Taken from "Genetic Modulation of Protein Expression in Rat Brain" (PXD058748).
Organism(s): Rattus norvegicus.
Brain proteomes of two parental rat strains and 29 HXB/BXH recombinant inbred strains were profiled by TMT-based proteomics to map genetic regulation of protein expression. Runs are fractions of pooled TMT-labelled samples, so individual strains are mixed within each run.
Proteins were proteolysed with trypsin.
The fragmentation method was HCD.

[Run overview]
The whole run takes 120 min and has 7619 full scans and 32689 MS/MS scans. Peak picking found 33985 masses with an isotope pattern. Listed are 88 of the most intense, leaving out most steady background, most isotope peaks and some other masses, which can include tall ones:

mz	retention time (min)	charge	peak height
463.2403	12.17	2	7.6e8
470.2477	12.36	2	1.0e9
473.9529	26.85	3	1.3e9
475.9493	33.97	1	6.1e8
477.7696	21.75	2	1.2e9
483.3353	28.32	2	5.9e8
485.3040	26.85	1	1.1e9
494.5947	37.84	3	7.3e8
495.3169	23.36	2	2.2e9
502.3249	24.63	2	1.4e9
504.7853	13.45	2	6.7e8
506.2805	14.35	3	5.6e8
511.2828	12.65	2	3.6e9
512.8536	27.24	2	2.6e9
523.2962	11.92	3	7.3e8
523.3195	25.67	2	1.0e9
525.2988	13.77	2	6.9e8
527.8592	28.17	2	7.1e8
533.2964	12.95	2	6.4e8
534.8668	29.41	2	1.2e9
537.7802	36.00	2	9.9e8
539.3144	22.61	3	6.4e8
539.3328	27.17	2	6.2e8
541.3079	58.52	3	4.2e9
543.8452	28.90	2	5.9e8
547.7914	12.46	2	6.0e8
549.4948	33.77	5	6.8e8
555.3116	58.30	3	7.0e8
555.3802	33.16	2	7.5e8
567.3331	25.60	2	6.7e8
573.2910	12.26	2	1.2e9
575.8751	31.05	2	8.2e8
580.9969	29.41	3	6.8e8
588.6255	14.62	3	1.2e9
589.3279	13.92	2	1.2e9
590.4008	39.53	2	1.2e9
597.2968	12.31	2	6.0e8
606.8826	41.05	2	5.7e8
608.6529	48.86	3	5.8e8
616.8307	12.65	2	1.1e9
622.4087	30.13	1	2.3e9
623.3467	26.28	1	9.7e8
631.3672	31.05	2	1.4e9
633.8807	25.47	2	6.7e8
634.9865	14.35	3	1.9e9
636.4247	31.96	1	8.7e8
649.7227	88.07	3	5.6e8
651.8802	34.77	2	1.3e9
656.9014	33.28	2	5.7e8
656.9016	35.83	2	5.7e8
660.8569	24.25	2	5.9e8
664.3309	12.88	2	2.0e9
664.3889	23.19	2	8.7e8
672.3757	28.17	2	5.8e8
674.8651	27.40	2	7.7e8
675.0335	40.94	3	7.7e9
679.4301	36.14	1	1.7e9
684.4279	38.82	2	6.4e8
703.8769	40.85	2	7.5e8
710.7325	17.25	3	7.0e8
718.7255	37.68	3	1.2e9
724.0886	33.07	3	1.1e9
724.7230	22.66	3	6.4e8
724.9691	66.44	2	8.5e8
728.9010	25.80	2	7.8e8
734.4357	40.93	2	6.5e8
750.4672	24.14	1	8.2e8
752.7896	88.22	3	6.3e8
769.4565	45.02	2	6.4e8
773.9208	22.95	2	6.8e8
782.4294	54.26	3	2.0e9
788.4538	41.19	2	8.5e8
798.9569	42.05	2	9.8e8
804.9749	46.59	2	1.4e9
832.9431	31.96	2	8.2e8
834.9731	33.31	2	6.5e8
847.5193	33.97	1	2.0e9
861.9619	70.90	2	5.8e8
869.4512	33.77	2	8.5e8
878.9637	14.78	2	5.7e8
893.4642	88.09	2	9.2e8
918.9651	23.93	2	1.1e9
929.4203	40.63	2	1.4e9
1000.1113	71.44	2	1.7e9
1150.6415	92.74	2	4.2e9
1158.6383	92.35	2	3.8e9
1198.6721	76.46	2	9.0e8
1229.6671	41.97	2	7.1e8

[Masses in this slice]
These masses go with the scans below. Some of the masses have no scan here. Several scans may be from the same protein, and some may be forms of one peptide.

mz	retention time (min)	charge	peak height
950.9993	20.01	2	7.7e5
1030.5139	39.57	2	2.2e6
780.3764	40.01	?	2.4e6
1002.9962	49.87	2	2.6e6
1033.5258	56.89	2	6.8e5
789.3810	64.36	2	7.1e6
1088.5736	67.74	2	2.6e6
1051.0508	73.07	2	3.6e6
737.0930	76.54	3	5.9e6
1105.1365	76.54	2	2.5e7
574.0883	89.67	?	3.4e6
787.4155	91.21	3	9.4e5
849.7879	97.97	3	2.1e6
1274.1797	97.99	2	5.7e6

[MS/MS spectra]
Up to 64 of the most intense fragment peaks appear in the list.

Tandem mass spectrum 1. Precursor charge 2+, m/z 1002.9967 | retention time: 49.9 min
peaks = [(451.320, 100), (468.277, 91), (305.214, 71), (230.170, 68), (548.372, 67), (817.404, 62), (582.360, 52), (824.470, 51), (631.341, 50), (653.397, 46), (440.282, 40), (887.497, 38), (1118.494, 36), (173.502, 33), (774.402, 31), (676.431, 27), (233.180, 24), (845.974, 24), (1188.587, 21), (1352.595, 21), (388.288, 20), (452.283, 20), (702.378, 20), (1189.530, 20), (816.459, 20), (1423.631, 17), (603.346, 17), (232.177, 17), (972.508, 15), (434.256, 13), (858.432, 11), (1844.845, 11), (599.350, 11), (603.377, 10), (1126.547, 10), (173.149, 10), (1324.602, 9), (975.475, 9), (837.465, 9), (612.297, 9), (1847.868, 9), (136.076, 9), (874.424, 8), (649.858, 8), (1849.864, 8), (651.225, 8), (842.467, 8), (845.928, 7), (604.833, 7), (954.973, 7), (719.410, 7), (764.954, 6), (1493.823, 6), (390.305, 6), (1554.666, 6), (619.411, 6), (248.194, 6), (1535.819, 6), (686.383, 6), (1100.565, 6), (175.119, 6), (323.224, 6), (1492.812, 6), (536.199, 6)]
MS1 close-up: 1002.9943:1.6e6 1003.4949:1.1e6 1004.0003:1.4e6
Annotation: {"451.32": "y1", "582.36": "y2", "653.40": "y3", "816.46": "y4", "887.50": "y5", "1188.59": "y8", "468.28": "b1", "631.34": "b2", "702.38": "b3", "817.40": "b4", "874.42": "b5", "1118.49": "b7", "1189.53": "b8", "1352.60": "b9", "1423.63": "b10", "1554.67": "b11", "440.28": "a1", "603.35": "a2", "1324.60": "a9", "136.08": "immonium Y", "305.21": "cleaved tag"}
Candidate peptides:
1. [TMTpro]-YYADGEDAYAMK[TMTpro] (prob. 99%)
Source protein: N-alpha-acetyltransferase 11 (Naa11, Q4V8K3)

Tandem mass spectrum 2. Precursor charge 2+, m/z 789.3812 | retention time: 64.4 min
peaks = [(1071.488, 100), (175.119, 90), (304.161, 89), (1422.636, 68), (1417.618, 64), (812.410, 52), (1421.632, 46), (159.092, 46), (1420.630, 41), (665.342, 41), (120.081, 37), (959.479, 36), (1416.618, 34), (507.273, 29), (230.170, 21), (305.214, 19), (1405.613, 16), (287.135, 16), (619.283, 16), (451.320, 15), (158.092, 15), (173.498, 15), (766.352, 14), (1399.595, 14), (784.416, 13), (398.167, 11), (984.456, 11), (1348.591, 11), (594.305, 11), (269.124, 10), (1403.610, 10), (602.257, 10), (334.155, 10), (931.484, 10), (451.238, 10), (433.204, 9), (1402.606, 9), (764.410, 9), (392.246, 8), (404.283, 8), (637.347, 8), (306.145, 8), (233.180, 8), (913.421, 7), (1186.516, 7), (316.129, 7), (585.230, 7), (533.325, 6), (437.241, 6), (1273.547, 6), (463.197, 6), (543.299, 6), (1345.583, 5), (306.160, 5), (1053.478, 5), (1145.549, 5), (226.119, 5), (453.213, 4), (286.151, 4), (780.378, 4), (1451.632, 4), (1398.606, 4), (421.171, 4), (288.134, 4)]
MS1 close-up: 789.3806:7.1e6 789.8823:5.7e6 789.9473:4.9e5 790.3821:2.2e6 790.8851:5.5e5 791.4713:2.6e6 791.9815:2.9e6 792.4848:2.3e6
Annotation: {"175.12": "y1", "304.16": "y2", "433.20": "y3", "619.28": "y4", "766.35": "y5", "913.42": "y6", "984.46": "y7", "1071.49": "y8", "1186.52": "y9", "392.25": "b1", "507.27": "b2", "594.31": "b3", "665.34": "b4", "812.41": "b5", "959.48": "b6", "1145.55": "b7", "158.09": "y1-NH3", "286.15": "y2-H2O", "287.14": "y2-NH3", "602.26": "y4-NH3", "1053.48": "y8-H2O", "637.35": "a4", "784.42": "a5", "931.48": "a6", "780.38": "precursor-H2O++", "288.13": "internal WE-CO", "306.15": "internal SAF", "306.16": "internal FW-CO", "316.13": "internal WE", "334.16": "internal FW", "421.17": "internal DSAF", "453.21": "internal SAFF", "463.20": "internal FWE", "120.08": "immonium F", "159.09": "immonium W", "305.21": "cleaved tag"}
Candidate peptides:
1. [TMTpro]-SDSAFFWEER (prob. 99%)
Source protein: Rho-associated protein kinase 2 (Rock2, Q62868) (or a close relative)

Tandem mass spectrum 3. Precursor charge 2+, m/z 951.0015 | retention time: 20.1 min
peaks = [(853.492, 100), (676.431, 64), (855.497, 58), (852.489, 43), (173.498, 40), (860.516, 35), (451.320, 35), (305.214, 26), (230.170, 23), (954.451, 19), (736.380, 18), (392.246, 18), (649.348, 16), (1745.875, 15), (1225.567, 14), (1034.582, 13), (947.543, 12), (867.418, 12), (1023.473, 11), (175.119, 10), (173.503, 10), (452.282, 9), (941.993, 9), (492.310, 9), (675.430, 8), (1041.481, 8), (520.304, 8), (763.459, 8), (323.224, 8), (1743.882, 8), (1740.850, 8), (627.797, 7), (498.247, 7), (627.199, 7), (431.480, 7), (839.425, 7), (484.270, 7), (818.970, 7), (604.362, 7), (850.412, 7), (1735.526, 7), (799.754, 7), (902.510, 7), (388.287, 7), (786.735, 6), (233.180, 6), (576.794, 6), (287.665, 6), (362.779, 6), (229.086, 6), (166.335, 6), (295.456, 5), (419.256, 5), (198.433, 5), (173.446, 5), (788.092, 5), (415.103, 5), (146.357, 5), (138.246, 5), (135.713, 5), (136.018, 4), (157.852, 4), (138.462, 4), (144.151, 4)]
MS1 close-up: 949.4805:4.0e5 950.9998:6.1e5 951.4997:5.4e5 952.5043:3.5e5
Annotation: {"451.32": "y1", "676.43": "y3", "763.46": "y4", "860.52": "y5", "947.54": "y6", "1034.58": "y7", "392.25": "b1", "520.30": "b2", "649.35": "b3", "736.38": "b4", "867.42": "b5", "954.45": "b6", "1041.48": "b7", "1225.57": "b9", "1023.47": "b7-H2O", "492.31": "a2", "839.43": "a5", "941.99": "precursor-H2O++", "305.21": "cleaved tag"}
Candidate peptides:
1. [TMTpro]-SQESMSSPSPQK[TMTpro] (prob. 99%)
Source protein: ubiquitinyl hydrolase 1 (Usp31, D3ZU27)

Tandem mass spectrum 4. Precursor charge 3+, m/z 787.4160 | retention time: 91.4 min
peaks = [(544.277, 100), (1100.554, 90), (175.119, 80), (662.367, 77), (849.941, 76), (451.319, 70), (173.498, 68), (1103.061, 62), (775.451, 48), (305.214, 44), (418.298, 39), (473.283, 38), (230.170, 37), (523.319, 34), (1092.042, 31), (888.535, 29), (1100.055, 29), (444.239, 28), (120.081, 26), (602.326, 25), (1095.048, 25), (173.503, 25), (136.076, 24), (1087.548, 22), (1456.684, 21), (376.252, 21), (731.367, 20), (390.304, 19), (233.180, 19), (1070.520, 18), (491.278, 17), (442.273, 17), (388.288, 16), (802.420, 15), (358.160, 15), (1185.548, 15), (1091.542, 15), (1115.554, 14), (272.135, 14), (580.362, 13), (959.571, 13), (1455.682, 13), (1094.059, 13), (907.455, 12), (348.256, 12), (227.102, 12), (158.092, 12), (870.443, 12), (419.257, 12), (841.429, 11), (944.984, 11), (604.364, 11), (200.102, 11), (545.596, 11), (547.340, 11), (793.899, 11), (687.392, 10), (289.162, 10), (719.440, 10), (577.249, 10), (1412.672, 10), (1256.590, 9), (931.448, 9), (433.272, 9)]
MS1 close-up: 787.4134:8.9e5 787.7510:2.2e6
Annotation: {"175.12": "y1", "289.16": "y2", "473.28": "y4", "602.33": "y5", "731.37": "y6", "444.24": "y7++", "1087.55": "y9", "544.28": "y9++", "849.94": "y15++", "907.46": "y16++", "418.30": "b1", "547.34": "b2", "662.37": "b3", "775.45": "b4", "888.54": "b5", "959.57": "b6", "158.09": "y1-NH3", "272.14": "y2-NH3", "870.44": "y7-NH3", "1070.52": "y9-NH3", "1185.55": "y10-NH3", "1256.59": "y11-NH3", "1455.68": "y13-NH3", "841.43": "y15-NH3++", "390.30": "a1", "200.10": "internal AQ", "358.16": "internal EDL", "305.21": "cleaved tag", "1456.68": "y13-NH3 isotope"}
Candidate peptides:
1. [TMTpro]-LEDLLAQADAEREELANR (prob. 99%)
Source protein: Ciliary rootlet coiled-coil, rootletin family member 2 (Crocc2, A0A8I6ABS7)

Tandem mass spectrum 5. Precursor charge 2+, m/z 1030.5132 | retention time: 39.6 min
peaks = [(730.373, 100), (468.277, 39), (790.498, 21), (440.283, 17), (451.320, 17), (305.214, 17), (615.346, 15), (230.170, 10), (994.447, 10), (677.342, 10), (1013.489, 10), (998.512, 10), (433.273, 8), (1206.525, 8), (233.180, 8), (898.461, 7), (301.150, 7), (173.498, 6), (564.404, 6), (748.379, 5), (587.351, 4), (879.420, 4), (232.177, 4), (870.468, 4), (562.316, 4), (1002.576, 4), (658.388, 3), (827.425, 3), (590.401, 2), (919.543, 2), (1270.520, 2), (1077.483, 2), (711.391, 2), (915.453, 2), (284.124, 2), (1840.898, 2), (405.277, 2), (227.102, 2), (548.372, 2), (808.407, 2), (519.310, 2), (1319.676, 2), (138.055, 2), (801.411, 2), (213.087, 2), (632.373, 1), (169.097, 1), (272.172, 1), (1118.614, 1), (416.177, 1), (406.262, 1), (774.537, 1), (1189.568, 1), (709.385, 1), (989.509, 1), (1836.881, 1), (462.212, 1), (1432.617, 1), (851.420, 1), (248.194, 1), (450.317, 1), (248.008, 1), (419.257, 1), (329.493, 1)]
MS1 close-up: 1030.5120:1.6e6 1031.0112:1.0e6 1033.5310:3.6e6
Annotation: {"451.32": "y1", "564.40": "y2", "790.50": "y4", "919.54": "y5", "433.27": "b1", "562.32": "b2", "677.34": "b3", "748.38": "b4", "879.42": "b5", "994.45": "b6", "1270.52": "b8", "1002.58": "y6-CH4SO", "1319.68": "y9-CH4SO", "730.37": "b4-H2O", "1077.48": "b7-CH4SO", "1206.53": "b8-CH4SO", "1432.62": "b10-CH4SO", "405.28": "a1", "851.42": "a5", "998.51": "precursor-CH4SO++", "227.10": "internal EP", "305.21": "cleaved tag"}
Candidate peptides:
1. [TMTpro]-QEDAMDM[Oxidation]EPEIK[TMTpro] (prob. 99%)
Source protein: Constitutive coactivator of peroxisome proliferator-activated receptor gamma (Fam120b, A0A0G2K8J8)

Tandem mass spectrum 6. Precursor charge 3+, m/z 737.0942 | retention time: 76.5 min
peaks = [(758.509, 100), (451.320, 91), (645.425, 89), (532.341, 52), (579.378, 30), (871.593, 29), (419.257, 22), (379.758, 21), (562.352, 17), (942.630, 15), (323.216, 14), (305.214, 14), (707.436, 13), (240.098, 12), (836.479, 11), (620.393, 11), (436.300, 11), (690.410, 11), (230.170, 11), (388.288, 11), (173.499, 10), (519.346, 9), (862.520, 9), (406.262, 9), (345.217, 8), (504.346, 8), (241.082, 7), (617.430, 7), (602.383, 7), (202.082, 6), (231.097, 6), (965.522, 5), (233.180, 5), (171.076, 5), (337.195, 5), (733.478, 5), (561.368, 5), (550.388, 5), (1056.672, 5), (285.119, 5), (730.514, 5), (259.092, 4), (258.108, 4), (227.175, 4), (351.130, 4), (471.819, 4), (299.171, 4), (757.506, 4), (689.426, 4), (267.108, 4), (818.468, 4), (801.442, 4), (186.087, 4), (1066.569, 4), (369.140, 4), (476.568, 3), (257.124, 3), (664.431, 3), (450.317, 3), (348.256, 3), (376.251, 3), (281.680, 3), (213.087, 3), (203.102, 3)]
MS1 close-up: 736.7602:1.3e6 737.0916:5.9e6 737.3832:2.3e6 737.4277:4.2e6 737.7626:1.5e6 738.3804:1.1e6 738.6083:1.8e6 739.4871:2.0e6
Annotation: {"451.32": "y1", "579.38": "y2", "707.44": "y3", "836.48": "y4", "965.52": "y5", "1066.57": "y6", "419.26": "b1", "532.34": "b2", "645.43": "b3", "758.51": "b4", "871.59": "b5", "942.63": "b6", "1056.67": "b7", "561.37": "y2-H2O", "562.35": "y2-NH3", "281.68": "y2-NH3++", "689.43": "y3-H2O", "690.41": "y3-NH3", "818.47": "y4-H2O", "504.35": "a2", "617.43": "a3", "730.51": "a4", "186.09": "internal AN", "202.08": "internal NS", "203.10": "internal TE-CO", "213.09": "internal TE-H2O", "227.18": "internal LL", "231.10": "internal TE", "240.10": "internal EQ-H2O", "241.08": "internal EE-H2O", "257.12": "internal QQ", "258.11": "internal EQ", "259.09": "internal EE", "299.17": "internal LAN", "305.21": "cleaved tag"}
Candidate peptides:
1. [TMTpro]-NLLLLANSTEEQQK[TMTpro] (prob. 99%)
Source protein: Rho-associated protein kinase 2 (Rock2, Q62868)

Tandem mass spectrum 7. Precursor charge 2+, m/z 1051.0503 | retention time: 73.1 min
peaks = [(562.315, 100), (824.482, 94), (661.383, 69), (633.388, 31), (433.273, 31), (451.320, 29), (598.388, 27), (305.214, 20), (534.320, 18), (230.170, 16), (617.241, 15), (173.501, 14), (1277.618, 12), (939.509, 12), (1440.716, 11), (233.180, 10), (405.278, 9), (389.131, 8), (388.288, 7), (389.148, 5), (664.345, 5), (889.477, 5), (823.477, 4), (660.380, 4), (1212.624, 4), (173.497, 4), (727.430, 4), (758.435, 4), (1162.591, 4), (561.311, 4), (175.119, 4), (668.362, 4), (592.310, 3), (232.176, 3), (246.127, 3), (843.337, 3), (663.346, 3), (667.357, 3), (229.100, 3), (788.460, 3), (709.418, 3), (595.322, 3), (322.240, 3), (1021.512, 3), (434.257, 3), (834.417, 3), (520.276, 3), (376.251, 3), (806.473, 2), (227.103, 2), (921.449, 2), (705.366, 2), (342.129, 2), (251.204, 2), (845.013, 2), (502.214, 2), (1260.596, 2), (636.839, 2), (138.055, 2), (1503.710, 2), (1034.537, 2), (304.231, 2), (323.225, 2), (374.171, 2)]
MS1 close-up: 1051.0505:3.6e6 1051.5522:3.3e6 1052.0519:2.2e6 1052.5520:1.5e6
Annotation: {"451.32": "y1", "598.39": "y2", "727.43": "y3", "824.48": "y4", "939.51": "y5", "1212.62": "y7", "1440.72": "y9", "433.27": "b1", "562.32": "b2", "661.38": "b3", "758.44": "b4", "889.48": "b5", "1162.59": "b7", "1277.62": "b8", "1503.71": "b10", "709.42": "y3-H2O", "806.47": "y4-H2O", "1260.60": "b8-NH3", "405.28": "a1", "534.32": "a2", "633.39": "a3", "227.10": "internal PE", "229.10": "internal PM", "342.13": "internal DPE", "374.17": "internal PEF", "389.13": "internal PMC[Carbamidomethyl]", "389.15": "internal C[Carbamidomethyl]ID", "502.21": "internal PMC[Carbamidomethyl]I", "617.24": "internal PMC[Carbamidomethyl]ID", "305.21": "cleaved tag"}
Candidate peptides:
1. [TMTpro]-QEVPMC[Carbamidomethyl]IDPEFK[TMTpro] (prob. 99%)
Source protein: Constitutive coactivator of peroxisome proliferator-activated receptor gamma (Fam120b, A0A0G2K8J8)

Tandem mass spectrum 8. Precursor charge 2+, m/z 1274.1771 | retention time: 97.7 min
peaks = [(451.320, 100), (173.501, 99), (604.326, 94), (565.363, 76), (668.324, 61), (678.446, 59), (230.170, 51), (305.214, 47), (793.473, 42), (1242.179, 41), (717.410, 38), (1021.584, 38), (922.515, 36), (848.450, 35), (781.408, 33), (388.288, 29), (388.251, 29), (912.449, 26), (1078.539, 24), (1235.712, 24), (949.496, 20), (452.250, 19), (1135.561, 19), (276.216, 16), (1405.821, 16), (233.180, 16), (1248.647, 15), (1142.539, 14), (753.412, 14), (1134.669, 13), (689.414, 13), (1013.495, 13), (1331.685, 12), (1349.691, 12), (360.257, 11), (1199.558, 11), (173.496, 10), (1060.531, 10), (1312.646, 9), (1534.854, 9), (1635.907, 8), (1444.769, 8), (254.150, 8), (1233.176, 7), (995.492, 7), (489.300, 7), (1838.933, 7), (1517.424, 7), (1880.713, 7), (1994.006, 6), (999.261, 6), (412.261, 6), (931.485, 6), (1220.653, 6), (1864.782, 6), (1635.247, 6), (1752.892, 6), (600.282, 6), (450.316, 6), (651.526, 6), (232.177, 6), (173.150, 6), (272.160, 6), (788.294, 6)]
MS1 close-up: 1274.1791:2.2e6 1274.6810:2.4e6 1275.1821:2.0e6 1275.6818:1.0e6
Annotation: {"451.32": "y1", "565.36": "y2", "678.45": "y3", "793.47": "y4", "922.52": "y5", "1021.58": "y6", "1134.67": "y7", "1235.71": "y8", "1405.82": "y10", "1534.85": "y11", "1635.91": "y12", "452.25": "b1", "668.32": "b3", "781.41": "b4", "912.45": "b5", "1013.50": "b6", "1142.54": "b7", "1199.56": "b8", "1312.65": "b9", "489.30": "b2-CH4SO", "604.33": "b3-CH4SO", "717.41": "b4-CH4SO", "848.45": "b5-CH4SO", "949.50": "b6-CH4SO", "995.49": "b6-H2O", "1078.54": "b7-CH4SO", "1135.56": "b8-CH4SO", "1248.65": "b9-CH4SO", "1349.69": "b10-CH4SO", "753.41": "a4", "1242.18": "precursor-CH4SO++", "254.15": "internal GIT-H2O", "272.16": "internal GIT", "305.21": "cleaved tag"}
Candidate peptides:
1. [TMTpro]-M[Oxidation]TDIMTEGITIVEDINK[TMTpro] (prob. 99%)
Source protein: Syntaxin-binding protein 1 (Stxbp1, P61765)

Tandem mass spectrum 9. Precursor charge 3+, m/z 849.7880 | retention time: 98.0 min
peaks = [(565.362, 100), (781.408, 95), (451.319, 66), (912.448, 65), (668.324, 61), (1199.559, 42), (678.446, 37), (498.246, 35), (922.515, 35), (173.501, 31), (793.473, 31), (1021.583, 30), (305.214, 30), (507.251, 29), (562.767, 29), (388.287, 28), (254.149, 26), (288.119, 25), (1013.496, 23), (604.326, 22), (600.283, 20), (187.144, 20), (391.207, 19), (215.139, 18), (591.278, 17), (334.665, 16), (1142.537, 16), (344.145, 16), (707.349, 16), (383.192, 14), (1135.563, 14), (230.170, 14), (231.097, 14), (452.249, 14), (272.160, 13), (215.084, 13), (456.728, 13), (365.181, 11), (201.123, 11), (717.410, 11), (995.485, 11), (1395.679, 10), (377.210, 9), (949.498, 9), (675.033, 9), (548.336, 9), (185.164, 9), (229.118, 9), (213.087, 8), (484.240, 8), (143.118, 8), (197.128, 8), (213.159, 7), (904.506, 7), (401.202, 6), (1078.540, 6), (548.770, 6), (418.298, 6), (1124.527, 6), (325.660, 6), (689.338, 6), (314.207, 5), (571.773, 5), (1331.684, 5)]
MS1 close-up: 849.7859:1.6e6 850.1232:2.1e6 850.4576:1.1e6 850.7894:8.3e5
The same neutral mass as scan 8, in a different charge state and at about the same time. Shared peaks include scan 8's b7, b8, y1, y2, y3, y4, y5 and y6.
Annotation: {"451.32": "y1", "565.36": "y2", "678.45": "y3", "793.47": "y4", "922.52": "y5", "1021.58": "y6", "452.25": "b1", "668.32": "b3", "781.41": "b4", "912.45": "b5", "1013.50": "b6", "1142.54": "b7", "1199.56": "b8", "548.34": "y2-NH3", "904.51": "y5-H2O", "604.33": "b3-CH4SO", "717.41": "b4-CH4SO", "949.50": "b6-CH4SO", "995.49": "b6-H2O", "1078.54": "b7-CH4SO", "1124.53": "b7-H2O", "1135.56": "b8-CH4SO", "1395.68": "b10-H2O", "185.16": "internal IV-CO", "187.14": "internal IT-CO", "197.13": "internal IT-H2O", "201.12": "internal DI-CO", "213.09": "internal TE-H2O", "213.16": "internal IV", "215.14": "internal IT", "229.12": "internal DI", "231.10": "internal TE", "254.15": "internal GIT-H2O", "272.16": "internal GIT", "288.12": "internal TEG", "314.21": "internal TIV", "344.15": "internal VED", "401.20": "internal TEGI", "305.21": "cleaved tag"}
Candidate peptides:
1. [TMTpro]-M[Oxidation]TDIMTEGITIVEDINK[TMTpro] (prob. 99%)
Source protein: Syntaxin-binding protein 1 (Stxbp1, P61765)

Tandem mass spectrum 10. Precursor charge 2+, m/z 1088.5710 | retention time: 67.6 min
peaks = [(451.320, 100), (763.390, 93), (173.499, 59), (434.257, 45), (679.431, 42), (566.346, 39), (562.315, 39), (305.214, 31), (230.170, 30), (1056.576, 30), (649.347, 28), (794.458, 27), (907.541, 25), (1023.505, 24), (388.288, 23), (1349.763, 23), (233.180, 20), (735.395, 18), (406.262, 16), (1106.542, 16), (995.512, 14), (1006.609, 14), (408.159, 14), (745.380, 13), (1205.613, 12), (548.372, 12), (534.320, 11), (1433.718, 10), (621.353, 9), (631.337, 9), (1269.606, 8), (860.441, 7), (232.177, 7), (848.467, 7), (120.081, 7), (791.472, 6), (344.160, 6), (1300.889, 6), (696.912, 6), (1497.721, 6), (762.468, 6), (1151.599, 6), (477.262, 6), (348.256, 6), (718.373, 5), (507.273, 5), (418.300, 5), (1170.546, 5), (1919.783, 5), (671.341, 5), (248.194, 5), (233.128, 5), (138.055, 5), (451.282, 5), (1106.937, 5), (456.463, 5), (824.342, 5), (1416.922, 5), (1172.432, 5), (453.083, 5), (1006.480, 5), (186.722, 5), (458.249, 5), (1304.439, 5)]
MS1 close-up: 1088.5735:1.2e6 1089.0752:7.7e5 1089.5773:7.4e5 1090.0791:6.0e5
Annotation: {"451.32": "y1", "566.35": "y2", "679.43": "y3", "794.46": "y4", "907.54": "y5", "1006.61": "y6", "434.26": "b1", "562.32": "b2", "649.35": "b3", "763.39": "b4", "860.44": "b5", "1023.51": "b6", "1170.55": "b7", "1269.61": "b8", "1497.72": "b10", "1349.76": "y9-CH4SO", "631.34": "b3-H2O", "745.38": "b4-H2O", "1006.48": "b6-NH3", "1106.54": "b7-CH4SO", "1205.61": "b8-CH4SO", "1433.72": "b10-CH4SO", "406.26": "a1", "534.32": "a2", "621.35": "a3", "735.40": "a4", "995.51": "a6", "1056.58": "precursor-CH4SO++", "408.16": "internal PYM[Oxidation]", "305.21": "cleaved tag"}
Candidate peptides:
1. [TMTpro]-EQSNPYM[Oxidation]VLDIDK[TMTpro] (prob. 99%)
Source protein: Rho-associated protein kinase 2 (Rock2, Q62868)

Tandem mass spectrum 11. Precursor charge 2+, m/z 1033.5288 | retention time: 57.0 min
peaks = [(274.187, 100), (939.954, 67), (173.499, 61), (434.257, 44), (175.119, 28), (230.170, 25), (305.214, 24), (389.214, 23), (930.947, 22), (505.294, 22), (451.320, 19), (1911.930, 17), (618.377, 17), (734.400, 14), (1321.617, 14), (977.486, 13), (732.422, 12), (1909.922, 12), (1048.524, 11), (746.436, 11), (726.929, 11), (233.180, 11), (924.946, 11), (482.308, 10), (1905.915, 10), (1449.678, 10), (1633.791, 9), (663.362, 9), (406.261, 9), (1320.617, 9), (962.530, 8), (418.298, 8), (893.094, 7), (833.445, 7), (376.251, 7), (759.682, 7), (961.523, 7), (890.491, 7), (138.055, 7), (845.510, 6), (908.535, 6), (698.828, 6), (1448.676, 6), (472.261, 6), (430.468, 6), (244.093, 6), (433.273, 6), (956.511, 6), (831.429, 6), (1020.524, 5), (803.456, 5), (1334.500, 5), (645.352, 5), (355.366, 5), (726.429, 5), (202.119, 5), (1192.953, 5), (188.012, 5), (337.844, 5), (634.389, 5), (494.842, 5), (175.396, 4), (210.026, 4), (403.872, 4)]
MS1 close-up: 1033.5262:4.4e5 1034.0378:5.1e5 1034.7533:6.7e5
Annotation: {"175.12": "y1", "274.19": "y2", "389.21": "y3", "1320.62": "y12", "1448.68": "y13", "434.26": "b1", "505.29": "b2", "618.38": "b3", "746.44": "b4", "803.46": "b5", "890.49": "b6", "961.52": "b7", "406.26": "a1", "305.21": "cleaved tag", "962.53": "b7 isotope", "1449.68": "y13 isotope"}
Candidate peptides:
1. [TMTpro]-EALQGSAWQLSSDDVR (prob. 99%)
Source protein: LAS1-like, ribosome biogenesis factor (Las1l, A0A096MJM8)

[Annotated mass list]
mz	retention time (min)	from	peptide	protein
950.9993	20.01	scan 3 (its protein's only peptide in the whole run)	[TMTpro]-SQESMSSPSPQK[TMTpro]	Usp31 (rests on one peptide)
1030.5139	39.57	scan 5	[TMTpro]-QEDAMDM[Oxidation]EPEIK[TMTpro]	Fam120b
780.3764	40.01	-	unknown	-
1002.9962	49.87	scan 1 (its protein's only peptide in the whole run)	[TMTpro]-YYADGEDAYAMK[TMTpro]	Naa11 (rests on one peptide)
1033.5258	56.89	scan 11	[TMTpro]-EALQGSAWQLSSDDVR	Las1l
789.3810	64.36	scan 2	[TMTpro]-SDSAFFWEER	Rock2 (or a close relative)
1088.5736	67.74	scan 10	[TMTpro]-EQSNPYM[Oxidation]VLDIDK[TMTpro]	Rock2
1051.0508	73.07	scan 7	[TMTpro]-QEVPMC[Carbamidomethyl]IDPEFK[TMTpro]	Fam120b
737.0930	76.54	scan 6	[TMTpro]-NLLLLANSTEEQQK[TMTpro]	Rock2
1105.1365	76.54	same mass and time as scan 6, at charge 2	[TMTpro]-NLLLLANSTEEQQK[TMTpro]	Rock2
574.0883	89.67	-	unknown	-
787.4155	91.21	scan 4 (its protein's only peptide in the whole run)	[TMTpro]-LEDLLAQADAEREELANR	Crocc2 (rests on one peptide)
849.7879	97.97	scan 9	[TMTpro]-M[Oxidation]TDIMTEGITIVEDINK[TMTpro]	Stxbp1
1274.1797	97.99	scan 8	[TMTpro]-M[Oxidation]TDIMTEGITIVEDINK[TMTpro]	Stxbp1

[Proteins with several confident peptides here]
- Scans 2, 6 and 10: 3 peptides of Rho-associated protein kinase 2 (Rock2, Q62868). These scans cover residues 132-141, 1192-1204 and 1326-1339 of its 1388 residues. 1 of the peptides could also come from a close relative.
- Scans 5 and 7: 2 peptides of Constitutive coactivator of peroxisome proliferator-activated receptor gamma (Fam120b, A0A0G2K8J8). These scans cover residues 336-347 and 432-443 of its 789 residues.